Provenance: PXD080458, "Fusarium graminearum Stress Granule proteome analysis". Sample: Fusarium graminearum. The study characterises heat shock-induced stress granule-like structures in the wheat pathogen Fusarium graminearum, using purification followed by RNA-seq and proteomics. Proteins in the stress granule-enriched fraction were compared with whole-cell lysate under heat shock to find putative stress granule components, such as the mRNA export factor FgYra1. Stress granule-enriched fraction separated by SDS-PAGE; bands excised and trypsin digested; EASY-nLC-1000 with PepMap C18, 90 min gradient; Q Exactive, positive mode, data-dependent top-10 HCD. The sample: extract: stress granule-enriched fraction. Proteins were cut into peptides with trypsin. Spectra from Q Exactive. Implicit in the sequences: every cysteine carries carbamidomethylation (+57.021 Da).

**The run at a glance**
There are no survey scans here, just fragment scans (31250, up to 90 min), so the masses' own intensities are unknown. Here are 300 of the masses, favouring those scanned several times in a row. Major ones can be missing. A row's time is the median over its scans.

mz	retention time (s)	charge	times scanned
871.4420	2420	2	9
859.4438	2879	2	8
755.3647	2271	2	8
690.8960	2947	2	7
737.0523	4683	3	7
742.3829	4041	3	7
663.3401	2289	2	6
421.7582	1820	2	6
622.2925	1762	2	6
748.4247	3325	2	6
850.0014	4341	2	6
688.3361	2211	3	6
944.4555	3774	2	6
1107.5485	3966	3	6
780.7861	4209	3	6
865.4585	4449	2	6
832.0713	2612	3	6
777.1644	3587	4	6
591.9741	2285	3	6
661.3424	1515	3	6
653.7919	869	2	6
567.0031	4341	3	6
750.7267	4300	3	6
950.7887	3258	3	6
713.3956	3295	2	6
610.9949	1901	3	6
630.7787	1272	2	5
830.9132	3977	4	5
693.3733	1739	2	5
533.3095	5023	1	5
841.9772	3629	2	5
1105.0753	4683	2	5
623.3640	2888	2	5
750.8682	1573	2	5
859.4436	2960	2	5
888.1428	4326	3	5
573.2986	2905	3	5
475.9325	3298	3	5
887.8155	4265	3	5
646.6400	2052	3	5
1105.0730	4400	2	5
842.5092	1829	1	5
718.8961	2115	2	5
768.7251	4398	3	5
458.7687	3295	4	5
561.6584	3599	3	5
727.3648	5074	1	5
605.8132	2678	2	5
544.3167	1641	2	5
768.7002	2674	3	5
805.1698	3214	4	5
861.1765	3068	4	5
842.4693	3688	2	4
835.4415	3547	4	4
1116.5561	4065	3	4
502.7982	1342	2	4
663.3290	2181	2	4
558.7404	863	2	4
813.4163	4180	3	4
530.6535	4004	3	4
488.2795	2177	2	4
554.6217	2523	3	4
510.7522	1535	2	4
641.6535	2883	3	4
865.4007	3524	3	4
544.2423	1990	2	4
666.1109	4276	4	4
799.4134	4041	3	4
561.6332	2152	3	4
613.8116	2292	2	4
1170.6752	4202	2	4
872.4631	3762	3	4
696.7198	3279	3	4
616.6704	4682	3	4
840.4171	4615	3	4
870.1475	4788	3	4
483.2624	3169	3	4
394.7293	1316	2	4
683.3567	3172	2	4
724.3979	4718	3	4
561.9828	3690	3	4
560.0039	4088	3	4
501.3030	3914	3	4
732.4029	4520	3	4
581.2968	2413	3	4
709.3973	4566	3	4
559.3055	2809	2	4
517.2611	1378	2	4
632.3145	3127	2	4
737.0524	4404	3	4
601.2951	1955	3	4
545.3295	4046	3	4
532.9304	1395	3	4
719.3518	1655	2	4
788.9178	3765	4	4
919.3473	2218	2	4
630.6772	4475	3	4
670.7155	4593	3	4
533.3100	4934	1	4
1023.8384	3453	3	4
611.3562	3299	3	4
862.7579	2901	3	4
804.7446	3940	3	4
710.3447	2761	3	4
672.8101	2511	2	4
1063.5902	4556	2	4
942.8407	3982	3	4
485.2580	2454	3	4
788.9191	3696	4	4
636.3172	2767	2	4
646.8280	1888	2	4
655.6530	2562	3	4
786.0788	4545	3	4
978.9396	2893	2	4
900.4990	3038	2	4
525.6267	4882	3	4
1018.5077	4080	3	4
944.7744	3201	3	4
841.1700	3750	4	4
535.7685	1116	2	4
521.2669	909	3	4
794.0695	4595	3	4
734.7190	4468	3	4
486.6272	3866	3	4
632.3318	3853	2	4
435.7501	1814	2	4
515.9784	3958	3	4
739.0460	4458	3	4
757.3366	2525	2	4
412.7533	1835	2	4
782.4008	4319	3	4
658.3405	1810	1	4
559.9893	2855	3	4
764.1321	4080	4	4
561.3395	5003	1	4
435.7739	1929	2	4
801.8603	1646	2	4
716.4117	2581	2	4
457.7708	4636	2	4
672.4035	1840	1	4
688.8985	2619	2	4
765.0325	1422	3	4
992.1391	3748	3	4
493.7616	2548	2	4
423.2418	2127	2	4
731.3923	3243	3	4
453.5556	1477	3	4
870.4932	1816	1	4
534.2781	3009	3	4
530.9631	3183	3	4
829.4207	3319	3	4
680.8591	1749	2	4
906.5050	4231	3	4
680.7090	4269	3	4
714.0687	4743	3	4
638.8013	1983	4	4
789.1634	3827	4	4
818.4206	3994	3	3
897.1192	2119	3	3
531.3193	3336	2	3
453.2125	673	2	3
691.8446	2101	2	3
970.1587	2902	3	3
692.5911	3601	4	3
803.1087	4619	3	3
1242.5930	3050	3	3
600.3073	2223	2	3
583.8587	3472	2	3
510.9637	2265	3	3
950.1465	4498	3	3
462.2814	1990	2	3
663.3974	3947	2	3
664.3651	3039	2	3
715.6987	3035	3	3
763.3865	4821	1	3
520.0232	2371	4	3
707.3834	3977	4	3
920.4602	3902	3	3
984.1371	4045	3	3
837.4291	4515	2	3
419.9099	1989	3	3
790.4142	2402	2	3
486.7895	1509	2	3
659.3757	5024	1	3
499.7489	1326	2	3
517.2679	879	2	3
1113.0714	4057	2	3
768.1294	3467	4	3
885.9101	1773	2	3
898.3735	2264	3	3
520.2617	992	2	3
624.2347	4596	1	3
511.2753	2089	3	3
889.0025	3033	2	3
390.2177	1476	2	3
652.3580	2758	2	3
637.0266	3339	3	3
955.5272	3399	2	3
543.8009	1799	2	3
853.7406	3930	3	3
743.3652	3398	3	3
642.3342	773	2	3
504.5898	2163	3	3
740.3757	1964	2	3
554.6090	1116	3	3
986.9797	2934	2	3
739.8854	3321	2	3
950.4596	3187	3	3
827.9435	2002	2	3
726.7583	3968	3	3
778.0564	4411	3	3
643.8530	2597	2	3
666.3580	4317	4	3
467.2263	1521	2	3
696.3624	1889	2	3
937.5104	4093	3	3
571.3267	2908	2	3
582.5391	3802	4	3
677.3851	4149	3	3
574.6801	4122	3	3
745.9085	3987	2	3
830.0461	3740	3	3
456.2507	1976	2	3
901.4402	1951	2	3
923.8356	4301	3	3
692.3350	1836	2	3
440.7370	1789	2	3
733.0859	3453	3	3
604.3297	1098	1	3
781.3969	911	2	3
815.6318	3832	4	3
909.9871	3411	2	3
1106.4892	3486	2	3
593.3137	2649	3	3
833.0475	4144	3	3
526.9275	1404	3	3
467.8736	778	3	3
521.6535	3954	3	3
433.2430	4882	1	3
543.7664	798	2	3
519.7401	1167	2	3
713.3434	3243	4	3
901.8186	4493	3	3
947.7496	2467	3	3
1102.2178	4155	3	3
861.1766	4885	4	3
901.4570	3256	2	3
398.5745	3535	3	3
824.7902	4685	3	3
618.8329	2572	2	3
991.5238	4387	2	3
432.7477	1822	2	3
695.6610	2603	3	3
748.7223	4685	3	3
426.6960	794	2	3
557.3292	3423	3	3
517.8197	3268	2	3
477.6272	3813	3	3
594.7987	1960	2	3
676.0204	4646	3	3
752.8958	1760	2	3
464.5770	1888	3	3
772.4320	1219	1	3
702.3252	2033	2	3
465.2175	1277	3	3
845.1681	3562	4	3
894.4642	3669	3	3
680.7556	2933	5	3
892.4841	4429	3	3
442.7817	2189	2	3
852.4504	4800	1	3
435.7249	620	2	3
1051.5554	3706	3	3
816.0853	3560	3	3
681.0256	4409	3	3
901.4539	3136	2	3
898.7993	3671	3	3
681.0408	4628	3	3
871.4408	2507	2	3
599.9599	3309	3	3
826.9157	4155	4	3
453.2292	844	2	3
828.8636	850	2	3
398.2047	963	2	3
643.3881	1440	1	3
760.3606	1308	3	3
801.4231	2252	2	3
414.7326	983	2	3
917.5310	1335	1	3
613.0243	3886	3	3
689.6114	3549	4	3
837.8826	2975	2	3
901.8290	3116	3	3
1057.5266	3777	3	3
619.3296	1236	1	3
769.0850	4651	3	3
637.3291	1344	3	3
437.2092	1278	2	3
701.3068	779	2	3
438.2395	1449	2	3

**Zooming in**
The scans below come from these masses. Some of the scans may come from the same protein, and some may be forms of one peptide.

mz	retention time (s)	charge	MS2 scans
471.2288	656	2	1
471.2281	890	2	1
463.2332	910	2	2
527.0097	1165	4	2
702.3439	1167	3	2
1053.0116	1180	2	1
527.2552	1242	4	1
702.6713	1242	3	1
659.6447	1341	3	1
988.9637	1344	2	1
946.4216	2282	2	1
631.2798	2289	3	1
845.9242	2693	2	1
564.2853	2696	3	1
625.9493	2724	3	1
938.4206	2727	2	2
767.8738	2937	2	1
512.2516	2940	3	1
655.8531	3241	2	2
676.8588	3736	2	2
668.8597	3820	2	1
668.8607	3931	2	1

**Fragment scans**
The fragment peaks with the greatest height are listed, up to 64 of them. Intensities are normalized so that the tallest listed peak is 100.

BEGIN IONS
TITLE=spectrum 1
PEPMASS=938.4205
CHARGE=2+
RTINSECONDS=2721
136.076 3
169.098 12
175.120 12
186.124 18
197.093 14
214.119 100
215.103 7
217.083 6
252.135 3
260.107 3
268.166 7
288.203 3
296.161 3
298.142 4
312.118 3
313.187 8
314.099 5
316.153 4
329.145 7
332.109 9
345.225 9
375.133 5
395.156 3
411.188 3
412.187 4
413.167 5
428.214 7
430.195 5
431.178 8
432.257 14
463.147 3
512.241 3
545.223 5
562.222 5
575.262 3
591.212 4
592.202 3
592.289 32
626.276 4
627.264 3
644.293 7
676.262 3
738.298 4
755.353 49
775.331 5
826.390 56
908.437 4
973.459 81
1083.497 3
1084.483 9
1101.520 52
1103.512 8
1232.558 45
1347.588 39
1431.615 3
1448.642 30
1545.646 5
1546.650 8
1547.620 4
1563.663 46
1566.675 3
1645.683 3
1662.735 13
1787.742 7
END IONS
Best candidate: VNVDTDMQFAYCSGIR, 0.99
Source protein: Fructose-bisphosphate aldolase (FUG_LOCUS55383, A0A2H3FZY5, Gibberella zeae)
Peak labels:
214.119 b2
973.459 y8
826.390 y7
1101.520 y9
755.353 y6
1563.663 y13
1232.558 y10
1347.588 y11
592.289 y5
1448.642 y12
186.124 a2
432.257 y4
197.093 b2-NH3
1662.735 y14
175.120 y1
332.109 internal-DTD
345.225 y3
1084.483 y9-NH3
313.187 b3
1546.650 y13-H2O isotope
431.178 internal-VDTD
428.214 b4
644.293 b6
215.103 internal-VD
329.145 internal-NVD
217.083 internal-DT
1545.646 y13-H2O
775.331 b7
314.099 internal-DTD-H2O
430.195 internal-NVDT
375.133 internal-DMQ
298.142 internal-VDT-H2O
626.276 b6-H2O
316.153 internal-VDT
1431.615 y12-NH3
575.262 y5-NH3
411.188 b4-NH3
296.161 b3-NH3
627.264 b6-NH3
260.107 internal-MQ
136.076 immonium Y
512.241 b5-NH3
463.147 internal-DTDM
288.203 y2

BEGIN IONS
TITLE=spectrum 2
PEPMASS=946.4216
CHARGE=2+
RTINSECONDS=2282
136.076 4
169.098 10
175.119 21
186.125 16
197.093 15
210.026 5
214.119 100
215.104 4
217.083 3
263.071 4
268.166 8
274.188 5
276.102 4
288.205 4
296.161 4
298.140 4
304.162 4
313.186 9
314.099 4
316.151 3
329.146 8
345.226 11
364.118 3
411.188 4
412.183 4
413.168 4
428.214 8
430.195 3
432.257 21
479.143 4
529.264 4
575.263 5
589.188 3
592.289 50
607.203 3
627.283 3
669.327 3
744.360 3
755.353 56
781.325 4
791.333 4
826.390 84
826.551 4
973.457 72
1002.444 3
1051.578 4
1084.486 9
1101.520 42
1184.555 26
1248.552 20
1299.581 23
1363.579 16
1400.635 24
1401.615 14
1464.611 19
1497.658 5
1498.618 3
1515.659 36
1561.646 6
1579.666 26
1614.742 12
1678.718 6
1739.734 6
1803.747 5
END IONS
Compared with scan 1, the neutral mass is about 16.00 Da heavier. Recurring here: that scan's y2, y3, y4, y5, y6, y7, y8 and y9. Moved by the same mass: scan 1's b7 to 791.333, y10 to 1248.552, y11 to 1363.579, y13 to 1579.666, y14 to 1678.718.
Best candidate: VNVDTDM[+15.9949]QFAYCSGIR, 0.99
Source protein: Fructose-bisphosphate aldolase (FUG_LOCUS55383, A0A2H3FZY5, Gibberella zeae)
Peak labels:
214.119 b2
826.390 y7
973.457 y8
755.353 y6
592.289 y5
1101.520 y9
1515.659 y13-CH4SO
1184.555 y10-CH4SO
1579.666 y13
1400.635 y12-CH4SO
1299.581 y11-CH4SO
175.119 y1
432.257 y4
1248.552 y10
186.125 a2
1363.579 y11
197.093 b2-NH3
345.226 y3
1084.486 y9-NH3
313.186 b3
428.214 b4
329.146 internal-NVD
1678.718 y14
1561.646 y13-H2O
575.263 y5-NH3
791.333 b7
529.264 b5
479.143 internal-DTDM[+15.9949]
411.188 b4-NH3
288.205 y2
296.161 b3-NH3
215.104 internal-VD
298.140 internal-VDT-H2O
136.076 immonium Y
781.325 y13-H2O^2+
276.102 internal-M[+15.9949]Q
263.071 internal-DM[+15.9949]
364.118 internal-TDM[+15.9949]
430.195 internal-NVDT
217.083 internal-DT
316.151 internal-VDT

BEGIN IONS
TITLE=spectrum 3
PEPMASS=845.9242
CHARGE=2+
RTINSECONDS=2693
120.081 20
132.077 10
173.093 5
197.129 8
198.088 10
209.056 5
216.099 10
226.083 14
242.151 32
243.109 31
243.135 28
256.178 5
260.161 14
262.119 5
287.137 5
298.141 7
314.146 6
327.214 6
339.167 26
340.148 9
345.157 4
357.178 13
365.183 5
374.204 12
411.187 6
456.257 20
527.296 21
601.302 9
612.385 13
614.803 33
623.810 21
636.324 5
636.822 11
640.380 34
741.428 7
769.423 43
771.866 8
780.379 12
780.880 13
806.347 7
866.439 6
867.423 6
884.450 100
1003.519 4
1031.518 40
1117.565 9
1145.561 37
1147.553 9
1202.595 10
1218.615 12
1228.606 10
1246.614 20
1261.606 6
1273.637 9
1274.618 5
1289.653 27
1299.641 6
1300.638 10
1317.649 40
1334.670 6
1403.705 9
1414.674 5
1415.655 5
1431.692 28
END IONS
Best candidate: RVAEALEDFNTANQL, 0.99
Source protein: Fructose-bisphosphate aldolase (FUG_LOCUS55383, A0A2H3FZY5, Gibberella zeae)
Peak labels:
884.450 b8
769.423 b7
1317.649 b12
1031.518 b9
1145.561 b10
640.380 b6
614.803 b11-H2O^2+
242.151 y2-H2O
243.109 internal-NQ
1431.692 b13
243.135 y2-NH3
1289.653 a12
623.810 b11^2+
527.296 b5
1246.614 b11
120.081 immonium F
456.257 b4
260.161 y2
780.880 b14^2+ isotope
612.385 a6
357.178 y3-NH3
1218.615 a11
780.379 b14^2+
374.204 y3
1228.606 b11-H2O
216.099 internal-NT
198.088 internal-NT-H2O
1300.638 b12-H2O isotope
1403.705 a13
1117.565 a10
771.866 b14-NH3^2+
741.428 a7
1299.641 b12-H2O
867.423 b8-NH3
327.214 b3
866.439 b8-H2O
314.146 internal-ANQ
287.137 internal-NTA
1414.674 b13-NH3
173.093 internal-TA
256.178 b2
262.119 internal-FN
1003.519 a9

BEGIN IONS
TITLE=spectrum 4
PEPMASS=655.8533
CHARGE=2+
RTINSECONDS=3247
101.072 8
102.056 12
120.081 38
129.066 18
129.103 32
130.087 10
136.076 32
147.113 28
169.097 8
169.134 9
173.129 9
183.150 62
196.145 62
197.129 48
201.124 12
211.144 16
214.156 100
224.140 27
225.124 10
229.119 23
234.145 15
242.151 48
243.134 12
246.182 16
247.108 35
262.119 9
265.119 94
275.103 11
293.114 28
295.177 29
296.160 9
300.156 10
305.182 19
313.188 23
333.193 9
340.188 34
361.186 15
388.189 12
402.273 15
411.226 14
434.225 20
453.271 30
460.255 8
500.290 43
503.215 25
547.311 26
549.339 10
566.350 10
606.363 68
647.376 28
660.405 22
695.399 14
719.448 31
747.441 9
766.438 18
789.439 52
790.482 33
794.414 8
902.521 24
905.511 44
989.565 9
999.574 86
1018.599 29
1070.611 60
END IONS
Best candidate: EYLDAIGFGVVK, 0.99
Source protein: Fructose-bisphosphate aldolase (FUG_LOCUS55383, A0A2H3FZY5, Gibberella zeae)
Peak labels:
265.119 a2
606.363 y6
905.511 y9
120.081 immonium F
790.482 y8
129.103 y1-H2O
136.076 immonium Y
719.448 y7
1018.599 y10
147.113 y1
293.114 b2
503.215 b4-H2O
246.182 y2
402.273 y4
361.186 internal-GFGV
388.189 b3-H2O
102.056 a1
275.103 b2-H2O
300.156 internal-LDA
549.339 y5
130.087 y1-NH3
262.119 internal-GFG
Probably mixed in: QIAPIELLEASK [z=2] - y2 234.145, b2 242.151, y3 305.182, b3 313.188, y4 434.225, y5 547.311, y7 789.439, y8 902.521, y9 999.574, y10 1070.611

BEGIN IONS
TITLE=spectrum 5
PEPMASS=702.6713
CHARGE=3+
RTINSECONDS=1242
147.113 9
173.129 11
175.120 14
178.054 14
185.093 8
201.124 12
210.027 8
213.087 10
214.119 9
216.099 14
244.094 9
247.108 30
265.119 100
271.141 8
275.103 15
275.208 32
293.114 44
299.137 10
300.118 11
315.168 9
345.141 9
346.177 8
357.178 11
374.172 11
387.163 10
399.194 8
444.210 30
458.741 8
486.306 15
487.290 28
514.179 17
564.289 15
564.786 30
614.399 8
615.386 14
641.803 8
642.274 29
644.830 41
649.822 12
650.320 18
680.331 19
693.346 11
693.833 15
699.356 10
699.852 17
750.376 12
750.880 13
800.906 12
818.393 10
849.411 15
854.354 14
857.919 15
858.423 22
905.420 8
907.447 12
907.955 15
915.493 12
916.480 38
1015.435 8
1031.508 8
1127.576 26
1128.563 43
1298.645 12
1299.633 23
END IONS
Best candidate: EYVNTTVGNPDGEDKPN[+0.9840]KK, 0.95
Source protein: Fructose-bisphosphate aldolase (FUG_LOCUS55383, A0A2H3FZY5, Gibberella zeae)
Peak labels:
265.119 a2
293.114 b2
1128.563 y10
916.480 y8
275.208 y2
564.786 y10^2+
642.274 internal-PDGEDK
487.290 y4
1299.633 y12
858.423 y16^2+ isotope
650.320 y12^2+
514.179 internal-PDGED
699.852 y13^2+
907.955 y17^2+ isotope
857.919 y16^2+
275.103 b2-H2O
849.411 y16-NH3^2+
216.099 internal-NT
615.386 y5
750.880 y14^2+ isotope
201.124 internal-TV
750.376 y14^2+
800.906 y15^2+
907.447 y17^2+
173.129 internal-TV-CO
374.172 b3-H2O
213.087 internal-PD
147.113 y1
214.119 internal-VN
315.168 internal-VNT
1031.508 y9
185.093 internal-PD-CO
641.803 y12-NH3^2+
458.741 y8^2+
271.141 internal-VGN

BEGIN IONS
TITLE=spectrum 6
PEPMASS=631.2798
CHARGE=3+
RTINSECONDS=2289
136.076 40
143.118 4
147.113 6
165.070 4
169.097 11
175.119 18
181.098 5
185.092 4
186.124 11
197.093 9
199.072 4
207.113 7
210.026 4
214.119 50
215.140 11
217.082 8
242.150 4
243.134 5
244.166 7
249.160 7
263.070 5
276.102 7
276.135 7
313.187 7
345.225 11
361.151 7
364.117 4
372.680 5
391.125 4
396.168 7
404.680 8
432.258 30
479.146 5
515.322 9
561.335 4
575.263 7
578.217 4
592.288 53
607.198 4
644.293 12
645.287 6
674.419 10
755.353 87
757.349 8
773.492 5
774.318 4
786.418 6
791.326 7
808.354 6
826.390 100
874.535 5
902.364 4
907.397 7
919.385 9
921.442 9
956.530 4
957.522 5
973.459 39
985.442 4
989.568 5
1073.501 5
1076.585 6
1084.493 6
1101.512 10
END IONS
The same neutral mass as scan 2, in a different charge state and at about the same time. Shared peaks include that scan's y1, y3, y4, y5, y6, y7, y8 and y9.
Best candidate: VNVDTDM[+15.9949]QFAYCSGIR, 0.99
Source protein: Fructose-bisphosphate aldolase (FUG_LOCUS55383, A0A2H3FZY5, Gibberella zeae)
Peak labels:
826.390 y7
755.353 y6
592.288 y5
214.119 b2
136.076 immonium Y
973.459 y8
432.258 y4
175.119 y1
644.293 b6
186.124 a2
345.225 y3
1101.512 y9
919.385 b8
197.093 b2-NH3
217.082 internal-DT
276.135 internal-QF
276.102 internal-M[+15.9949]Q
575.263 y5-NH3
313.187 b3
791.326 b7
1084.493 y9-NH3
479.146 internal-DTDM[+15.9949]
263.070 internal-DM[+15.9949]
199.072 internal-DT-H2O
364.117 internal-TDM[+15.9949]
902.364 b8-NH3

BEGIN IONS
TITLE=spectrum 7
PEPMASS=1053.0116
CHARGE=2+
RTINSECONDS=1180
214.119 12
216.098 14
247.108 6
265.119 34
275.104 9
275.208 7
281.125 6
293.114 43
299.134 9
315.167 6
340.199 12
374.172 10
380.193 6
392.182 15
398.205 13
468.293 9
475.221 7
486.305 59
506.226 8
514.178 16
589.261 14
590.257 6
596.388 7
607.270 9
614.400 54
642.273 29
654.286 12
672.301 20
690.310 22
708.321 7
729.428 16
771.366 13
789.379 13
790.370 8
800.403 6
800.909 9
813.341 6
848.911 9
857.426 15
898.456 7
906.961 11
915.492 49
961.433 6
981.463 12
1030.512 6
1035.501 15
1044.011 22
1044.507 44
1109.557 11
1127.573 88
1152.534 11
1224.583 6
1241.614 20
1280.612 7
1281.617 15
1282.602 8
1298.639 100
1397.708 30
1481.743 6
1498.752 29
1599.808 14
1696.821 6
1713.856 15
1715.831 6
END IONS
Against scan 5, the neutral mass is about 0.98 Da lighter. Recurring here: that scan's b2 and y2. Moved by the same mass: that scan's y4 to 486.305, y5 to 614.400, y8 to 915.492, y9 to 1030.512, y10 to 1127.573.
Best candidate: EYVNTTVGNPDGEDKPNKK, 0.99
Source protein: Fructose-bisphosphate aldolase (FUG_LOCUS55383, A0A2H3FZY5, Gibberella zeae)
Peak labels:
1298.639 y12
1127.573 y10
486.305 y4
614.400 y5
915.492 y8
1044.507 precursor-NH3^2+
293.114 b2
265.119 a2
1397.708 y13
1498.752 y14
642.273 internal-PDGEDK
1044.011 precursor-H2O^2+
690.310 b6-H2O
1241.614 y11
514.178 internal-PDGED
729.428 y6
857.426 y16^2+
1713.856 y16
1281.617 y12-NH3
392.182 b3
1599.808 y15
216.098 internal-NT
589.261 b5-H2O
789.379 b7-H2O
340.199 internal-KPN
214.119 internal-VN
906.961 y17^2+
1109.557 y10-H2O
374.172 b3-H2O
468.293 y4-H2O
800.909 y15^2+ isotope
848.911 y16-NH3^2+
275.104 b2-H2O
607.270 b5
506.226 b4
790.370 b7-NH3
275.208 y2
708.321 b6
315.167 internal-VNT
1030.512 y9
1696.821 y16-NH3
800.403 y15^2+
961.433 b9-NH3
1224.583 y11-NH3

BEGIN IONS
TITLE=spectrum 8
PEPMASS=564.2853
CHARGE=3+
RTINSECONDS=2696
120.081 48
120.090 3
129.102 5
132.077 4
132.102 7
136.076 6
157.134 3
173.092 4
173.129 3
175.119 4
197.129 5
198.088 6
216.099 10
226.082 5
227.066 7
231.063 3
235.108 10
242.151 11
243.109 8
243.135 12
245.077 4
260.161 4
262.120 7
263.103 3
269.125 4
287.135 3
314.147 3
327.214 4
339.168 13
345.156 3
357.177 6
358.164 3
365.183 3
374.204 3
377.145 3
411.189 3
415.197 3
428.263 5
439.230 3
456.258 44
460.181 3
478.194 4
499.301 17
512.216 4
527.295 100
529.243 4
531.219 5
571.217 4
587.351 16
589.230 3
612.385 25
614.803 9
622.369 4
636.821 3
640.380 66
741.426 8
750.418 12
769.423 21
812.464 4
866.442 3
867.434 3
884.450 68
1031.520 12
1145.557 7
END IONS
Same neutral mass as scan 3, at another charge and at about the same time. Recurring here: scan 3's b5, b6, b7, b8, b9, b10, y2 and y3.
Best candidate: RVAEALEDFNTANQL, 0.99
Source protein: Fructose-bisphosphate aldolase (FUG_LOCUS55383, A0A2H3FZY5, Gibberella zeae)
Peak labels:
527.295 b5
884.450 b8
640.380 b6
120.081 immonium F
456.258 b4
612.385 a6
769.423 b7
499.301 a5
243.135 y2-NH3
1031.520 b9
242.151 y2-H2O
235.108 internal-DF-CO
216.099 internal-NT
614.803 b11-H2O^2+
243.109 internal-NQ
741.426 a7
227.066 internal-ED-H2O
132.102 y1
262.120 internal-FN
1145.557 b10
357.177 y3-NH3
198.088 internal-NT-H2O
428.263 a4
173.092 internal-TA
327.214 b3
260.161 y2
245.077 internal-ED
269.125 internal-NTA-H2O
478.194 internal-DFNT
622.369 b6-H2O
263.103 internal-DF
866.442 b8-H2O
287.135 internal-NTA
374.204 y3
314.147 internal-ANQ
377.145 internal-DFN
415.197 internal-TANQ
439.230 b4-NH3
358.164 internal-LED

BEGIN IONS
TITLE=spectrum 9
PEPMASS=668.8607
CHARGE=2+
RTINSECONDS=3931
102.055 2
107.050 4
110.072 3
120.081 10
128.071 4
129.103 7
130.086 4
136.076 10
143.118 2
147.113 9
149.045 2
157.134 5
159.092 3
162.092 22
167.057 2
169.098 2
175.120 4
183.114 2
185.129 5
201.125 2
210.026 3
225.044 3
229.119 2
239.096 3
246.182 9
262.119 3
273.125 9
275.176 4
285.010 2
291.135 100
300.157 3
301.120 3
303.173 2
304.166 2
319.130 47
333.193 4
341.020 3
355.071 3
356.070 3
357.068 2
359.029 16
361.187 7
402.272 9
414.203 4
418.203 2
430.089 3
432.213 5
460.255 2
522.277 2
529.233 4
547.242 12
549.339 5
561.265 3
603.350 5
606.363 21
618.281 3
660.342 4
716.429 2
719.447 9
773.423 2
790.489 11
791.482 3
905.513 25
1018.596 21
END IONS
Against scan 4, the neutral mass is about 26.01 Da heavier. The peaks in common include that scan's y2, y4, y5, y6, y7, y8, y9 and y10. Shifted by that mass: that scan's b2 to 319.130.
Best candidate: [+26.0157]-EYLDAIGFGVVK, 0.85
Source protein: Fructose-bisphosphate aldolase (FUG_LOCUS55383, A0A2H3FZY5, Gibberella zeae)
Peak labels:
291.135 a2
319.130 b2
905.513 y9
606.363 y6
1018.596 y10
547.242 b4
790.489 y8
120.081 immonium F
136.076 immonium Y
719.447 y7
246.182 y2
402.272 y4
147.113 y1
361.187 internal-GFGV
129.103 y1-H2O
185.129 internal-AI
157.134 internal-AI-CO
549.339 y5
432.213 b3
414.203 b3-H2O
128.071 a1
130.086 y1-NH3
529.233 b4-H2O
301.120 b2-H2O
262.119 internal-GFG
618.281 b5
300.157 internal-LDA
102.055 immonium E
229.119 internal-LD
201.125 internal-LD-CO
304.166 internal-FGV

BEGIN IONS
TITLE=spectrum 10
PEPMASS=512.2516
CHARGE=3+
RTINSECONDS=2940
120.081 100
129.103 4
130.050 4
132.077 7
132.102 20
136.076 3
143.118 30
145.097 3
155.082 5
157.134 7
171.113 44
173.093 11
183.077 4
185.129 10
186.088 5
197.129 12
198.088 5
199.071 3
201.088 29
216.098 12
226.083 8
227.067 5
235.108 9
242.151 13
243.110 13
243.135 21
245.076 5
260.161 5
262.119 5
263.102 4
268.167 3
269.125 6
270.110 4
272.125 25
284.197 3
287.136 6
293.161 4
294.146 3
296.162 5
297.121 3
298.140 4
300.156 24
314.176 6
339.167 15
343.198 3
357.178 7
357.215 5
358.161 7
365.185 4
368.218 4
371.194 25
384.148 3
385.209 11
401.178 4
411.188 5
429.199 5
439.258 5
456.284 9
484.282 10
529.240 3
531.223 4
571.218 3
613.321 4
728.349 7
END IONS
Relative to scan 3, this peptide measures about 156.10 Da lighter. The peaks in common include that scan's y2. Moved by the same mass: scan 3's b3 to 171.113 (b2 here), b4 to 300.156 (b3 here), b5 to 371.194 (b4 here), b6 to 484.282 (b5 here), b7 to 613.321 (b6 here).
Best candidate: VAEALEDFNTANQL, 0.99
Source protein: Fructose-bisphosphate aldolase (FUG_LOCUS55383, A0A2H3FZY5, Gibberella zeae)
Peak labels:
120.081 immonium F
171.113 b2
143.118 a2
201.088 internal-AE
371.194 b4
272.125 internal-AEA
300.156 b3
243.135 y2-NH3
132.102 y1
243.110 internal-NQ
242.151 y2-H2O
216.098 internal-NT
173.093 internal-TA
385.209 internal-AEAL
484.282 b5
185.129 internal-AL
235.108 internal-DF-CO
456.284 a5
357.178 y3-NH3
728.349 b7
358.161 internal-LED
157.134 internal-AL-CO
269.125 internal-NTA-H2O
287.136 internal-NTA
227.067 internal-ED-H2O
260.161 y2
155.082 internal-TA-H2O
186.088 internal-AN
245.076 internal-ED
429.199 internal-ALED
262.119 internal-FN
198.088 internal-NT-H2O
401.178 internal-NTAN
263.102 internal-DF
613.321 b6
183.077 internal-AE-H2O
343.198 a4
145.097 internal-TA-CO

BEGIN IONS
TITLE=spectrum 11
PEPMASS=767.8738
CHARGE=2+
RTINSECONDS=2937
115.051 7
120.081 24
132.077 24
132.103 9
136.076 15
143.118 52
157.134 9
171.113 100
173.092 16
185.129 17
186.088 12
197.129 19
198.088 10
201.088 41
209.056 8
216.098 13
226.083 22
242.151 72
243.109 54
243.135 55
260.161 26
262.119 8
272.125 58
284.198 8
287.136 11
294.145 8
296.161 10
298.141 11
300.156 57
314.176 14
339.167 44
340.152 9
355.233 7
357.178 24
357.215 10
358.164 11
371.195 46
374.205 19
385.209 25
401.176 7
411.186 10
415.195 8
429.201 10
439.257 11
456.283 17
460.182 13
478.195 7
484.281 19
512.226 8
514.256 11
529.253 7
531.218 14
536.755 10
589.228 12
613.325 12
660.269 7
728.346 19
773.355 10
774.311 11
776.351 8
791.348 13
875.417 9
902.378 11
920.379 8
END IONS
The same neutral mass as scan 10, at another charge and at about the same time. The peaks in common include scan 10's b2, b3, b4, b5, b6, b7, y1 and y2.
Best candidate: VAEALEDFNTANQL, 0.99
Source protein: Fructose-bisphosphate aldolase (FUG_LOCUS55383, A0A2H3FZY5, Gibberella zeae)
Peak labels:
171.113 b2
242.151 y2-H2O
272.125 internal-AEA
300.156 b3
243.135 y2-NH3
143.118 a2
371.195 b4
260.161 y2
385.209 internal-AEAL
120.081 immonium F
357.178 y3-NH3
374.205 y3
728.346 b7
484.281 b5
456.283 a5
613.325 b6
358.164 internal-LED
287.136 internal-NTA
429.201 internal-ALED
132.103 y1
340.152 internal-LED-H2O
875.417 b8
415.195 internal-TANQ
478.195 internal-DFNT

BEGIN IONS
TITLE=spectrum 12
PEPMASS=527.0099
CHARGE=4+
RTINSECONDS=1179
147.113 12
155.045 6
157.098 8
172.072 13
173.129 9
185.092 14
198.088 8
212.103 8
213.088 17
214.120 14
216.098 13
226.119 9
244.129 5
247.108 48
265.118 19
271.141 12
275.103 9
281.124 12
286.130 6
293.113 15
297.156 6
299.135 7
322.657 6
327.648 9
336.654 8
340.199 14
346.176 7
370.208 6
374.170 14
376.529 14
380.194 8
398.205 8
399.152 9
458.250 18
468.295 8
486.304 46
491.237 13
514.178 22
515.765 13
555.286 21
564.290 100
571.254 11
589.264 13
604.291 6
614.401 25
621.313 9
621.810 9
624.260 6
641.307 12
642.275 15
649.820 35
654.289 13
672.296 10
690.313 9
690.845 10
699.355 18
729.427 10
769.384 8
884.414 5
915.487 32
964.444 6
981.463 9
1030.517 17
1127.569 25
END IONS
Same neutral mass as scan 7, in a different charge state and at about the same time. The peaks in common include that scan's b2, y4, y5, y6, y8, y9 and y10.
Best candidate: EYVNTTVGNPDGEDKPNKK, 0.99
Source protein: Fructose-bisphosphate aldolase (FUG_LOCUS55383, A0A2H3FZY5, Gibberella zeae)
Peak labels:
564.290 y10^2+
486.304 y4
649.820 y12^2+
915.487 y8
614.401 y5
1127.569 y10
514.178 internal-PDGED
555.286 y10-H2O^2+
265.118 a2
699.355 y13^2+
458.250 y8^2+
213.088 internal-PD
1030.517 y9
293.113 b2
642.275 internal-PDGEDK
376.529 y10^3+
340.199 internal-KPN
374.170 b3-H2O
185.092 internal-PD-CO
214.120 internal-VN
172.072 internal-GN
216.098 internal-NT
515.765 y9^2+
589.264 b5-H2O
147.113 y1
271.141 internal-VGN
641.307 y12-NH3^2+
690.845 y13-NH3^2+
729.427 y6
621.810 y11^2+ isotope
275.103 b2-H2O
399.152 internal-PDGE
621.313 y11^2+
690.313 b6-H2O
198.088 internal-NT-H2O
468.295 y4-H2O
212.103 internal-NP
157.098 internal-VG
244.129 internal-DK

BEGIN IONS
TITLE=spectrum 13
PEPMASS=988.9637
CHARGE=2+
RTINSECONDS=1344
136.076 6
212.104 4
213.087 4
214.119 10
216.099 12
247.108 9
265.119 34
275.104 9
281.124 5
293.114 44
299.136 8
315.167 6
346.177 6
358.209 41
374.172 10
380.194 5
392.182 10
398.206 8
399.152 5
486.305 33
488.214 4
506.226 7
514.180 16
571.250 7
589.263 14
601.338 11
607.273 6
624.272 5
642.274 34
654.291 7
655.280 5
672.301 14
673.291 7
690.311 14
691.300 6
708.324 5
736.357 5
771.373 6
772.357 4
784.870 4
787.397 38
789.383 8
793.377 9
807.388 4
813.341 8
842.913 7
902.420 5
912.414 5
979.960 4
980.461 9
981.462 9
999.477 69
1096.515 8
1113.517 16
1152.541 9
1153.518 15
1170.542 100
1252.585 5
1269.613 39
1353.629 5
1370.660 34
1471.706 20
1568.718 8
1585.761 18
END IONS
Against scan 7, this peptide measures about 128.10 Da lighter. The peaks in common include that scan's b2, b3, b4, b5 and b6. Moved by the same mass: that scan's y4 to 358.209 (y3 here), y5 to 486.305 (y4 here), y6 to 601.338 (y5 here), y8 to 787.397 (y7 here), y9 to 902.420 (y8 here).
Best candidate: EYVNTTVGNPDGEDKPNK, 0.99
Source protein: Fructose-bisphosphate aldolase (FUG_LOCUS55383, A0A2H3FZY5, Gibberella zeae)
Peak labels:
1170.542 y11
999.477 y9
293.114 b2
358.209 y3
1269.613 y12
787.397 y7
642.274 internal-PDGEDK
1370.660 y13
265.119 a2
486.305 y4
1471.706 y14
1585.761 y15
1113.517 y10
514.180 internal-PDGED
1153.518 y11-NH3
589.263 b5-H2O
690.311 b6-H2O
216.099 internal-NT
601.338 y5
374.172 b3-H2O
214.119 internal-VN
392.182 b3
981.462 y9-H2O
793.377 y15^2+
275.104 b2-H2O
980.461 precursor-NH3^2+
1152.541 y11-H2O
789.383 b7-H2O
1568.718 y15-NH3
506.226 b4
842.913 y16^2+
136.076 immonium Y
691.300 b6-NH3
315.167 internal-VNT
607.273 b5
399.152 internal-PDGE
902.420 y8
736.357 y14^2+
1252.585 y12-NH3
708.324 b6
1353.629 y13-NH3
784.870 y15-NH3^2+
979.960 precursor-H2O^2+
212.104 internal-NP
213.087 internal-PD
488.214 b4-H2O
807.388 b7

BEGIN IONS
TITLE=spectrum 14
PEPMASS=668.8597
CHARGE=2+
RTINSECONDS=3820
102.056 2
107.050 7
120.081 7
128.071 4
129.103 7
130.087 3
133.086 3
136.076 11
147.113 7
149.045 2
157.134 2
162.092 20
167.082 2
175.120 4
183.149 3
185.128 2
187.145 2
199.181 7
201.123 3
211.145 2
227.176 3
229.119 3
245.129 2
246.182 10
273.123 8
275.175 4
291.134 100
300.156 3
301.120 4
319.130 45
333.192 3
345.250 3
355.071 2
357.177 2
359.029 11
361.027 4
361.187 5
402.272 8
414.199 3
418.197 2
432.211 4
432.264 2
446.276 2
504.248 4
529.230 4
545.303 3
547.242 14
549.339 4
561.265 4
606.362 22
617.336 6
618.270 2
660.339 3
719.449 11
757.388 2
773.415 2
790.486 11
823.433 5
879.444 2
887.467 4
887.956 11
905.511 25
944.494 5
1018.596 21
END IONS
The same precursor as scan 9, but 2 min earlier. Shared peaks include scan 9's y2, y4, y5, y6, y7, y8, y9 and y10.
Best candidate: [+26.0157]-EYLDAIGFGVVK, 0.85
Source protein: Fructose-bisphosphate aldolase (FUG_LOCUS55383, A0A2H3FZY5, Gibberella zeae)
Peak labels:
291.134 a2
319.130 b2
905.511 y9
606.362 y6
1018.596 y10
547.242 b4
790.486 y8
719.449 y7
136.076 immonium Y
246.182 y2
402.272 y4
129.103 y1-H2O
120.081 immonium F
147.113 y1
361.187 internal-GFGV
549.339 y5
432.211 b3
301.120 b2-H2O
529.230 b4-H2O
128.071 a1
201.123 internal-LD-CO
130.087 y1-NH3
229.119 internal-LD
414.199 b3-H2O
300.156 internal-LDA
345.250 y3
357.177 internal-DAIG
102.056 immonium E
185.128 internal-AI
157.134 internal-AI-CO

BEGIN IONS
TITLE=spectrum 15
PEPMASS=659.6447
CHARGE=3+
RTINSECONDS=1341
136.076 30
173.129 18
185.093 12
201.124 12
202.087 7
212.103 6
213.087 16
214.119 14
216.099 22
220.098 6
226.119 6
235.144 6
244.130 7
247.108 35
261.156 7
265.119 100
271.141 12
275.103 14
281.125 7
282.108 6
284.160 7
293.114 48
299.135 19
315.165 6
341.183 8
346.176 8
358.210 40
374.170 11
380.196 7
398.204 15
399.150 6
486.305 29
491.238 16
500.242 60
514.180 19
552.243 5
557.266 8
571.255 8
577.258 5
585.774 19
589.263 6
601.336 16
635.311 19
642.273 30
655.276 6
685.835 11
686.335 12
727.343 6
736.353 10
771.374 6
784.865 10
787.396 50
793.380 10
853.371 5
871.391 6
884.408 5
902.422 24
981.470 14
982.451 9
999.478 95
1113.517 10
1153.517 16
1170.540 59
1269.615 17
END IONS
The same neutral mass as scan 13, at another charge and at about the same time. Recurring here: scan 13's y7, y8, y9, y10, y11, y12, y14^2+ and y15^2+.
Best candidate: EYVNTTVGNPDGEDKPNK, 0.99
Source protein: Fructose-bisphosphate aldolase (FUG_LOCUS55383, A0A2H3FZY5, Gibberella zeae)
Peak labels:
265.119 a2
999.478 y9
500.242 y9^2+
1170.540 y11
787.396 y7
293.114 b2
358.210 y3
642.273 internal-PDGEDK
136.076 immonium Y
486.305 y4
902.422 y8
216.099 internal-NT
514.180 internal-PDGED
585.774 y11^2+
635.311 y12^2+
173.129 internal-TV-CO
1269.615 y12
213.087 internal-PD
491.238 y9-H2O^2+
601.336 y5
1153.517 y11-NH3
981.470 y9-H2O
275.103 b2-H2O
214.119 internal-VN
201.124 internal-TV
271.141 internal-VGN
185.093 internal-PD-CO
686.335 y13^2+ isotope
685.835 y13^2+
374.170 b3-H2O
1113.517 y10
736.353 y14^2+
784.865 y15-NH3^2+
793.380 y15^2+
982.451 y9-NH3
557.266 y10^2+
341.183 y3-NH3
261.156 y2
244.130 y2-NH3
589.263 b5-H2O
399.150 internal-PDGE
212.103 internal-NP
315.165 internal-VNT
727.343 y14-H2O^2+
235.144 y4-NH3^2+
884.408 y8-H2O
577.258 y11-NH3^2+

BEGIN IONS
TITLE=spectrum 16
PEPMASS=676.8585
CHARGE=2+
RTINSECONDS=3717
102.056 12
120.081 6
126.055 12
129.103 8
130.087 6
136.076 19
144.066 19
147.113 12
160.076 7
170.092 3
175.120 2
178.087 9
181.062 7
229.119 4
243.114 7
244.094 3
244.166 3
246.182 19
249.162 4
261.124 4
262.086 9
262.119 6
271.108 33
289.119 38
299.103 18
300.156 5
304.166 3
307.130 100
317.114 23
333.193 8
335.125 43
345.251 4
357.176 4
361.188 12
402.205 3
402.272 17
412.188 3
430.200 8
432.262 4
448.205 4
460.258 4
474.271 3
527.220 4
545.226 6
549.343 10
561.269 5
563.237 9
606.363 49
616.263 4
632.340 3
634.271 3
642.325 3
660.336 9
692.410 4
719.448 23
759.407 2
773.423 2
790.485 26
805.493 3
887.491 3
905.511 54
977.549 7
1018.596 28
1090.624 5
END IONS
Against scan 4, the neutral mass is about 42.01 Da heavier. Recurring here: scan 4's y2, y4, y5, y6, y7, y8, y9 and y10. Moved by the same mass: scan 4's b2 to 335.125.
Best candidate: [+42.0106]-EYLDAIGFGVVK, 0.65
Source protein: Fructose-bisphosphate aldolase (FUG_LOCUS55383, A0A2H3FZY5, Gibberella zeae), if the peptide is right
Peak labels:
307.130 a2
905.511 y9
606.363 y6
335.125 b2
1018.596 y10
790.485 y8
719.448 y7
317.114 b2-H2O
136.076 immonium Y
246.182 y2
144.066 a1
402.272 y4
147.113 y1
361.188 internal-GFGV
102.056 immonium E
549.343 y5
563.237 b4
129.103 y1-H2O
430.200 b3-H2O
262.119 internal-GFG
545.226 b4-H2O
130.087 y1-NH3
120.081 immonium F
300.156 internal-LDA
448.205 b3
345.251 y3
357.176 internal-DAIG
229.119 internal-LD
616.263 b5-H2O
634.271 b5
304.166 internal-FGV

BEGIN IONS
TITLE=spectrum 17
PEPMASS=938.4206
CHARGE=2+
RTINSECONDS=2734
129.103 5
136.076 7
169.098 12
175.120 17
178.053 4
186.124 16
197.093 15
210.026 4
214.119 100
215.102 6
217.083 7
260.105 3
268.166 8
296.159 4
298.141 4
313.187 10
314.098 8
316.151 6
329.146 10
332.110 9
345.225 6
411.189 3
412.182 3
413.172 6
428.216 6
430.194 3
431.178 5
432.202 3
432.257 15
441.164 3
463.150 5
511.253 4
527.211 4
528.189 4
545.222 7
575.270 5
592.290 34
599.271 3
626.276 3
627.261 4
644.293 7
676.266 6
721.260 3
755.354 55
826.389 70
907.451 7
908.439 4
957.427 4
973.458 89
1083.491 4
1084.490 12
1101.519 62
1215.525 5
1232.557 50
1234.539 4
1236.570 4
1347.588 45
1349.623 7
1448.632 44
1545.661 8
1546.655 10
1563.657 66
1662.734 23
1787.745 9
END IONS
Same precursor as scan 1 and at about the same time. Shared peaks include that scan's y7, y8, y9, y10, y11, y12, y13 and y14.
Best candidate: VNVDTDMQFAYCSGIR, 0.99
Source protein: Fructose-bisphosphate aldolase (FUG_LOCUS55383, A0A2H3FZY5, Gibberella zeae)
Peak labels:
214.119 b2
973.458 y8
826.389 y7
1563.657 y13
1101.519 y9
755.354 y6
1232.557 y10
1347.588 y11
1448.632 y12
592.290 y5
1662.734 y14
175.120 y1
186.124 a2
197.093 b2-NH3
432.257 y4
1084.490 y9-NH3
1546.655 y13-H2O isotope
329.146 internal-NVD
313.187 b3
332.110 internal-DTD
1545.661 y13-H2O
314.098 internal-DTD-H2O
644.293 b6
136.076 immonium Y
217.083 internal-DT
215.102 internal-VD
345.225 y3
428.216 b4
316.151 internal-VDT
463.150 internal-DTDM
431.178 internal-VDTD
1215.525 y10-NH3
296.159 b3-NH3
298.141 internal-VDT-H2O
511.253 b5-H2O
627.261 b6-NH3
411.189 b4-NH3
430.194 internal-NVDT
260.105 internal-MQ
626.276 b6-H2O

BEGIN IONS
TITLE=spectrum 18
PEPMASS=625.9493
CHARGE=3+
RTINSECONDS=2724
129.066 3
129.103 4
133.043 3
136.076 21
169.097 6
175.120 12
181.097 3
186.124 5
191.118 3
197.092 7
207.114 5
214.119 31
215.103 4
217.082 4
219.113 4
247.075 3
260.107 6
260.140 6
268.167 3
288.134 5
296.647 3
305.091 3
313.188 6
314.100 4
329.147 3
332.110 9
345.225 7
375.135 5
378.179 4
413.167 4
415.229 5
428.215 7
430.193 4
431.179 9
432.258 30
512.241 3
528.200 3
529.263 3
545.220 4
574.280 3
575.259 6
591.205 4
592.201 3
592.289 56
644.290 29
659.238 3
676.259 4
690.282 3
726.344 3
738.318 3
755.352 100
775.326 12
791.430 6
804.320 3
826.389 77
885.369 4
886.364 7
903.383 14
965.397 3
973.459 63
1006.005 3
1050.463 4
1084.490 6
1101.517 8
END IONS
The same neutral mass as scan 1, at another charge and at about the same time. Shared peaks include that scan's y1, y3, y4, y5, y6, y7, y8 and y9.
Best candidate: VNVDTDMQFAYCSGIR, 0.99
Source protein: Fructose-bisphosphate aldolase (FUG_LOCUS55383, A0A2H3FZY5, Gibberella zeae)
Peak labels:
755.352 y6
826.389 y7
973.459 y8
592.289 y5
214.119 b2
432.258 y4
644.290 b6
136.076 immonium Y
903.383 b8
775.326 b7
175.120 y1
332.110 internal-DTD
431.179 internal-VDTD
1101.517 y9
428.215 b4
197.092 b2-NH3
345.225 y3
886.364 b8-NH3
575.259 y5-NH3
1084.490 y9-NH3
313.188 b3
260.107 internal-MQ
186.124 a2
415.229 y4-NH3
288.134 y5-NH3^2+
375.135 internal-DMQ
215.103 internal-VD
1050.463 b9
314.100 internal-DTD-H2O
219.113 internal-FA
217.082 internal-DT
430.193 internal-NVDT
378.179 y6^2+
305.091 internal-CSG
191.118 internal-FA-CO
512.241 b5-NH3
329.147 internal-NVD
529.263 b5
247.075 internal-DM
133.043 immonium C(cam)
738.318 y6-NH3
574.280 y5-H2O
296.647 y5^2+

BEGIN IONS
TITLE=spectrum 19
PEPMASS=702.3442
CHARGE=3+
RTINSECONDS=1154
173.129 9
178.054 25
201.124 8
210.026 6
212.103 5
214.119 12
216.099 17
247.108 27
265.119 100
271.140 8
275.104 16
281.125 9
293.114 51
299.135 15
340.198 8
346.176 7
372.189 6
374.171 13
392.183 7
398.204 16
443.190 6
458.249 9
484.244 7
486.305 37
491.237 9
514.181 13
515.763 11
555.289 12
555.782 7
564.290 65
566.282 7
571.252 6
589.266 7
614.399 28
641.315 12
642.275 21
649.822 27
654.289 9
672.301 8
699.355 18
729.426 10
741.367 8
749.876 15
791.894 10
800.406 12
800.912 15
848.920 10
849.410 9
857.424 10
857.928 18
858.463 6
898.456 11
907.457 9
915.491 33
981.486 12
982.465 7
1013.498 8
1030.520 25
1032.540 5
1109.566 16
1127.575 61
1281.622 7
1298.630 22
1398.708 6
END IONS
Same neutral mass as scan 12, at another charge and at about the same time. Recurring here: scan 12's y8, y8^2+, y9, y9^2+, y10, y10^2+, y12^2+ and y13^2+.
Best candidate: EYVNTTVGNPDGEDKPNKK, 0.99
Source protein: Fructose-bisphosphate aldolase (FUG_LOCUS55383, A0A2H3FZY5, Gibberella zeae)
Peak labels:
265.119 a2
564.290 y10^2+
1127.575 y10
293.114 b2
486.305 y4
915.491 y8
614.399 y5
649.822 y12^2+
1030.520 y9
1298.630 y12
642.275 internal-PDGEDK
857.928 y16^2+ isotope
699.355 y13^2+
216.099 internal-NT
1109.566 y10-H2O
275.104 b2-H2O
800.912 y15^2+ isotope
749.876 y14^2+
374.171 b3-H2O
514.181 internal-PDGED
214.119 internal-VN
555.289 y10-H2O^2+
800.406 y15^2+
641.315 y12-NH3^2+
515.763 y9^2+
848.920 y16-NH3^2+
791.894 y15-NH3^2+
857.424 y16^2+
729.426 y6
173.129 internal-TV-CO
458.249 y8^2+
201.124 internal-TV
741.367 y14-NH3^2+
340.198 internal-KPN
271.140 internal-VGN
1013.498 y9-NH3
392.183 b3
589.266 b5-H2O
858.463 y7
372.189 internal-TVGN
212.103 internal-NP

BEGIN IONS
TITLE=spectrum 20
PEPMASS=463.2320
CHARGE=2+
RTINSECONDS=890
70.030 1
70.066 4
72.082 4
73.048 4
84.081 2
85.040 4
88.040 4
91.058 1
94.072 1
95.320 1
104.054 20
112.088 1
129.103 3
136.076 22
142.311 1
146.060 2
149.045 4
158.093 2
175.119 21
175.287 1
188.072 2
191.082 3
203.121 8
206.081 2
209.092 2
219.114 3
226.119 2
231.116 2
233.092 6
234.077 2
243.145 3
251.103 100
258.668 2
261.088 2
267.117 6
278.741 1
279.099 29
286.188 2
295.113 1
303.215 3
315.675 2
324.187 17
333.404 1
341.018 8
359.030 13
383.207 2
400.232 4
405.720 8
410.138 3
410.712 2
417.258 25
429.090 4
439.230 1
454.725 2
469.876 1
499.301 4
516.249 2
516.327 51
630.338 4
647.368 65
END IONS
Best candidate: DYMVNKR, 0.99
Source protein: Fructose-bisphosphate aldolase (FUG_LOCUS55383, A0A2H3FZY5, Gibberella zeae)
Peak labels:
251.103 a2
647.368 y5
516.327 y4
279.099 b2
417.258 y3
136.076 immonium Y
175.119 y1
104.054 immonium M
324.187 y5^2+
405.720 y6^2+
203.121 internal-MV-CO
267.117 internal-YM-CO
400.232 y3-NH3
499.301 y4-NH3
88.040 a1
72.082 immonium V
630.338 y5-NH3
243.145 internal-NK
303.215 y2
410.138 b3
84.081 immonium K-NH3
258.668 y4^2+
286.188 y2-NH3
231.116 internal-MV
454.725 precursor-NH3^2+
261.088 b2-H2O
315.675 y5-NH3^2+
158.093 y1-NH3
295.113 internal-YM
112.088 immonium R-NH3

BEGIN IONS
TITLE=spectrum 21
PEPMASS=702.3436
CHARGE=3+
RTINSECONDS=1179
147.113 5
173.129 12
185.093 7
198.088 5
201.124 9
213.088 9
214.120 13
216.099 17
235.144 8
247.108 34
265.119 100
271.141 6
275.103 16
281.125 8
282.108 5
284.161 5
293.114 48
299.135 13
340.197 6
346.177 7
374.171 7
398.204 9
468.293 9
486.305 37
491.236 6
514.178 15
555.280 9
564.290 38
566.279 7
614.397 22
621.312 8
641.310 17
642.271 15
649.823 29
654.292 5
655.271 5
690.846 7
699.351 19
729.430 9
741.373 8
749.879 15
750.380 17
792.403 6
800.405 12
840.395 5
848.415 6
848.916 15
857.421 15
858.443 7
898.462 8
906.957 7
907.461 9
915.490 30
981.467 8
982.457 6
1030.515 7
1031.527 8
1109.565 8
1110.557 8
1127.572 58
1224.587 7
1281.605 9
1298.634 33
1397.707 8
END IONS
Same neutral mass as scan 7, at another charge and at about the same time. The peaks in common include that scan's y8, y9, y10, y12, y13, y15^2+, y16^2+ and y17^2+.
Best candidate: EYVNTTVGNPDGEDKPNKK, 0.99
Source protein: Fructose-bisphosphate aldolase (FUG_LOCUS55383, A0A2H3FZY5, Gibberella zeae)
Peak labels:
265.119 a2
1127.572 y10
293.114 b2
564.290 y10^2+
486.305 y4
1298.634 y12
915.490 y8
649.823 y12^2+
614.397 y5
699.351 y13^2+
216.099 internal-NT
641.310 y12-NH3^2+
750.380 y14^2+ isotope
275.103 b2-H2O
848.916 y16-NH3^2+
749.879 y14^2+
857.421 y16^2+
642.271 internal-PDGEDK
514.178 internal-PDGED
214.120 internal-VN
800.405 y15^2+
173.129 internal-TV-CO
555.280 y10-H2O^2+
729.430 y6
907.461 y17^2+ isotope
1281.605 y12-NH3
213.088 internal-PD
201.124 internal-TV
468.293 y4-H2O
898.462 y8-NH3
1110.557 y10-NH3
235.144 y4-NH3^2+
621.312 y11^2+
1031.527 y9 isotope
741.373 y14-NH3^2+
1397.707 y13
1109.565 y10-H2O
906.957 y17^2+
1030.515 y9
185.093 internal-PD-CO
374.171 b3-H2O
690.846 y13-NH3^2+
1224.587 y11-NH3
340.197 internal-KPN
848.415 y16-H2O^2+
271.141 internal-VGN
147.113 y1
198.088 internal-NT-H2O

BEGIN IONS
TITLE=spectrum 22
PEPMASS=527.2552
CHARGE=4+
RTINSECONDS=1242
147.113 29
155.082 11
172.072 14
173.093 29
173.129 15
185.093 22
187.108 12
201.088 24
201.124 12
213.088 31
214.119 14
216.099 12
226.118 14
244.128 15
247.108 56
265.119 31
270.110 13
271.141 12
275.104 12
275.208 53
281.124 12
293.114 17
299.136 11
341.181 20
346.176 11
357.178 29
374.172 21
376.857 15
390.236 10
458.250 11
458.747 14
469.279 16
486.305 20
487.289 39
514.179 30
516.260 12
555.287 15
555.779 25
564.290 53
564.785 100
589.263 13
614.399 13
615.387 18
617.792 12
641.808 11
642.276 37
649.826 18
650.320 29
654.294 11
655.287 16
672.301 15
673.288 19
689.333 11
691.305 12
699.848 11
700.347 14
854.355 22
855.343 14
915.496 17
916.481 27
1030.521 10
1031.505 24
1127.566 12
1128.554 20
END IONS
The same neutral mass as scan 5, in a different charge state and at about the same time. Shared peaks include that scan's y5, y8, y8^2+, y9, y10, y10^2+, y12^2+ and y13^2+.
Best candidate: EYVNTTVGNPDGEDKPN[+0.9840]KK, 0.95
Source protein: Fructose-bisphosphate aldolase (FUG_LOCUS55383, A0A2H3FZY5, Gibberella zeae)
Peak labels:
564.785 y10^2+
275.208 y2
487.289 y4
642.276 internal-PDGEDK
265.119 a2
213.088 internal-PD
514.179 internal-PDGED
147.113 y1
650.320 y12^2+
916.481 y8
555.779 y10-H2O^2+
1031.505 y9
185.093 internal-PD-CO
374.172 b3-H2O
1128.554 y10
341.181 internal-DKP
615.387 y5
293.114 b2
469.279 y4-H2O
376.857 y10^3+
173.129 internal-TV-CO
244.128 internal-DK
172.072 internal-GN
214.119 internal-VN
700.347 y13^2+ isotope
458.747 y8^2+
589.263 b5-H2O
270.110 internal-PDG
275.104 b2-H2O
271.141 internal-VGN
216.099 internal-NT
516.260 y9^2+
201.124 internal-TV
187.108 y3-NH3^2+
691.305 b6-NH3
641.808 y12-NH3^2+
699.848 y13^2+
390.236 y3

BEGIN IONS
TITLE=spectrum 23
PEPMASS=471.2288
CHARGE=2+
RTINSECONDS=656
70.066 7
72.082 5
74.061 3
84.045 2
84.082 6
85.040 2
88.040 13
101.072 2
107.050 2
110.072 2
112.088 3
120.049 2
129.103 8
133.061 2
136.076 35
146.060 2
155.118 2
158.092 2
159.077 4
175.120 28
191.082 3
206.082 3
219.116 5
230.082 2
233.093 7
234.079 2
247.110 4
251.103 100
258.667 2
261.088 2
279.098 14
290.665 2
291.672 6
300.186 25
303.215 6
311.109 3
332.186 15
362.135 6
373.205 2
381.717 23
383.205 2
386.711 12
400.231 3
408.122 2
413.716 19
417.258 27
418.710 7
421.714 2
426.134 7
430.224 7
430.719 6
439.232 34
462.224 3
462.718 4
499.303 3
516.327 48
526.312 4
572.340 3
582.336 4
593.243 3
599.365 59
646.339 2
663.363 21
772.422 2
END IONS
Relative to scan 20, the neutral mass is about 15.99 Da heavier. Recurring here: scan 20's b2, y1, y2, y3, y4 and y4^2+. Shifted by that mass, divided by the ion's charge: scan 20's b3 to 426.134, y5 to 663.363, y5^2+ to 332.186, y6^2+ to 413.716.
Best candidate: DYM[+15.9949]VNKR, 0.99
Source protein: Fructose-bisphosphate aldolase (FUG_LOCUS55383, A0A2H3FZY5, Gibberella zeae)
Peak labels:
251.103 a2
599.365 y5-CH4SO
516.327 y4
136.076 immonium Y
439.232 precursor-CH4SO^2+
175.120 y1
417.258 y3
300.186 y5-CH4SO^2+
381.717 y6-CH4SO^2+
663.363 y5
413.716 y6^2+
332.186 y5^2+
279.098 b2
88.040 a1
426.134 b3
362.135 b3-CH4SO
303.215 y2
84.082 immonium K-NH3
72.082 immonium V
219.116 internal-M[+15.9949]V-CO
462.718 precursor-NH3^2+
247.110 internal-M[+15.9949]V
400.231 y3-NH3
112.088 immonium R-NH3
499.303 y4-NH3
311.109 internal-YM[+15.9949]
462.224 precursor-H2O^2+
261.088 b2-H2O
258.667 y4^2+
158.092 y1-NH3
646.339 y5-NH3
408.122 b3-H2O

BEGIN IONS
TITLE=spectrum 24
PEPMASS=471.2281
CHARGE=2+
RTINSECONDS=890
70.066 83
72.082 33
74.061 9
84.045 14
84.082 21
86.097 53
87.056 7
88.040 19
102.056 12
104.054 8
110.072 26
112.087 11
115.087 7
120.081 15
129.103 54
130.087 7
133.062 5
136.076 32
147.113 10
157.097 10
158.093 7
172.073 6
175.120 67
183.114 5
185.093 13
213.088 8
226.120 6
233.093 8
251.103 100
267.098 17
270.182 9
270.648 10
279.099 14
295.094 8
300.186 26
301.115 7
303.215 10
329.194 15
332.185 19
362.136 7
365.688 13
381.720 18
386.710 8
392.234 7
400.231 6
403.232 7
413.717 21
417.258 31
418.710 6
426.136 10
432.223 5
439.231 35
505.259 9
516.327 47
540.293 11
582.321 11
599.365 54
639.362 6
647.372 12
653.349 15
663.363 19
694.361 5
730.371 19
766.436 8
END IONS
The same precursor as scan 23, but 4 min later. The peaks in common include scan 23's b3, y1, y2, y3, y4, y5, y5^2+ and y6^2+.
Best candidate: DYM[+15.9949]VNKR, 0.99
Source protein: Fructose-bisphosphate aldolase (FUG_LOCUS55383, A0A2H3FZY5, Gibberella zeae)
Peak labels:
251.103 a2
175.120 y1
599.365 y5-CH4SO
516.327 y4
439.231 precursor-CH4SO^2+
72.082 immonium V
136.076 immonium Y
417.258 y3
300.186 y5-CH4SO^2+
413.717 y6^2+
84.082 immonium K-NH3
332.185 y5^2+
663.363 y5
88.040 a1
381.720 y6-CH4SO^2+
279.099 b2
112.087 immonium R-NH3
426.136 b3
303.215 y2
104.054 immonium M
87.056 immonium N
362.136 b3-CH4SO
158.093 y1-NH3
400.231 y3-NH3

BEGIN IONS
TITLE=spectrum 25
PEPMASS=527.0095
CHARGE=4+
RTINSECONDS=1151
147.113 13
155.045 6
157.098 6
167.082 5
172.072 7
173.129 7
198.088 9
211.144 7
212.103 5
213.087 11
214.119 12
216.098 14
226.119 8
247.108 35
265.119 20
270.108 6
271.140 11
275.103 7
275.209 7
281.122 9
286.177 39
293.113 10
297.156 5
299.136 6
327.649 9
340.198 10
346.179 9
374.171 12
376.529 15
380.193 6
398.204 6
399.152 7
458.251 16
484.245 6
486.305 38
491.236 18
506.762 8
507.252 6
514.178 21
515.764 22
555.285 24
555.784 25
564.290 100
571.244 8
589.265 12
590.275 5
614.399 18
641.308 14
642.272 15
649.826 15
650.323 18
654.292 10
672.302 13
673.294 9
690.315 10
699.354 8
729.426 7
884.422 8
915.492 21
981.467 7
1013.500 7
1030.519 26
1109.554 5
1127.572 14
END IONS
Same neutral mass as scan 21, at another charge and at about the same time. The peaks in common include scan 21's y5, y6, y8, y9, y10, y10^2+, y12^2+ and y13^2+.
Best candidate: EYVNTTVGNPDGEDKPNKK, 0.99
Source protein: Fructose-bisphosphate aldolase (FUG_LOCUS55383, A0A2H3FZY5, Gibberella zeae)
Peak labels:
564.290 y10^2+
486.305 y4
1030.519 y9
555.784 y10-H2O^2+ isotope
555.285 y10-H2O^2+
515.764 y9^2+
514.178 internal-PDGED
915.492 y8
265.119 a2
650.323 y12^2+ isotope
614.399 y5
458.251 y8^2+
376.529 y10^3+
642.272 internal-PDGEDK
649.826 y12^2+
216.098 internal-NT
1127.572 y10
641.308 y12-NH3^2+
147.113 y1
214.119 internal-VN
589.265 b5-H2O
374.171 b3-H2O
213.087 internal-PD
271.140 internal-VGN
293.113 b2
340.198 internal-KPN
690.315 b6-H2O
198.088 internal-NT-H2O
699.354 y13^2+
506.762 y9-H2O^2+
729.426 y6
172.072 internal-GN
1013.500 y9-NH3
399.152 internal-PDGE
275.103 b2-H2O
275.209 y2
157.098 internal-VG
507.252 y9-NH3^2+
270.108 internal-PDG
212.103 internal-NP
1109.554 y10-H2O

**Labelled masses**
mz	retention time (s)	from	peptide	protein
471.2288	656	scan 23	DYM[+15.9949]VNKR	Fructose-bisphosphate aldolase (A0A2H3FZY5)
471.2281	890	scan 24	DYM[+15.9949]VNKR	Fructose-bisphosphate aldolase (A0A2H3FZY5)
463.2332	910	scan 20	DYMVNKR	Fructose-bisphosphate aldolase (A0A2H3FZY5)
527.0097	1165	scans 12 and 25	EYVNTTVGNPDGEDKPNKK	Fructose-bisphosphate aldolase (A0A2H3FZY5)
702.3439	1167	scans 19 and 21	EYVNTTVGNPDGEDKPNKK	Fructose-bisphosphate aldolase (A0A2H3FZY5)
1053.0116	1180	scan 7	EYVNTTVGNPDGEDKPNKK	Fructose-bisphosphate aldolase (A0A2H3FZY5)
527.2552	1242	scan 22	EYVNTTVGNPDGEDKPN[+0.9840]KK	Fructose-bisphosphate aldolase (A0A2H3FZY5)
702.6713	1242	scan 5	EYVNTTVGNPDGEDKPN[+0.9840]KK	Fructose-bisphosphate aldolase (A0A2H3FZY5)
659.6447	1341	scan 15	EYVNTTVGNPDGEDKPNK	Fructose-bisphosphate aldolase (A0A2H3FZY5)
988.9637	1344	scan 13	EYVNTTVGNPDGEDKPNK	Fructose-bisphosphate aldolase (A0A2H3FZY5)
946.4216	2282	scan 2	VNVDTDM[+15.9949]QFAYCSGIR	Fructose-bisphosphate aldolase (A0A2H3FZY5)
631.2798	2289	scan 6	VNVDTDM[+15.9949]QFAYCSGIR	Fructose-bisphosphate aldolase (A0A2H3FZY5)
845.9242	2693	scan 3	RVAEALEDFNTANQL	Fructose-bisphosphate aldolase (A0A2H3FZY5)
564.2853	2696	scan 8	RVAEALEDFNTANQL	Fructose-bisphosphate aldolase (A0A2H3FZY5)
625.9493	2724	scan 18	VNVDTDMQFAYCSGIR	Fructose-bisphosphate aldolase (A0A2H3FZY5)
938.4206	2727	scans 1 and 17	VNVDTDMQFAYCSGIR	Fructose-bisphosphate aldolase (A0A2H3FZY5)
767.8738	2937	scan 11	VAEALEDFNTANQL	Fructose-bisphosphate aldolase (A0A2H3FZY5)
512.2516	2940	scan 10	VAEALEDFNTANQL	Fructose-bisphosphate aldolase (A0A2H3FZY5)
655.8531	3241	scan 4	EYLDAIGFGVVK	Fructose-bisphosphate aldolase (A0A2H3FZY5)
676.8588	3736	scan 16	[+42.0106]-EYLDAIGFGVVK (uncertain)	Fructose-bisphosphate aldolase (A0A2H3FZY5), if the peptide is right
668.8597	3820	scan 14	[+26.0157]-EYLDAIGFGVVK	Fructose-bisphosphate aldolase (A0A2H3FZY5)
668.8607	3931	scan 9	[+26.0157]-EYLDAIGFGVVK	Fructose-bisphosphate aldolase (A0A2H3FZY5)

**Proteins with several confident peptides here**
- Scans 1, 2, 3, 4, 5, 6, 7, 8, 9, 10, 11, 12, 13, 14, 15, 17, 18, 19, 20, 21, 22, 23, 24 and 25: 7 peptides of Fructose-bisphosphate aldolase (FUG_LOCUS55383, A0A2H3FZY5, Gibberella zeae). These scans cover residues 275-328 and 346-360 of its 360 residues. Scan 16 may belong here too.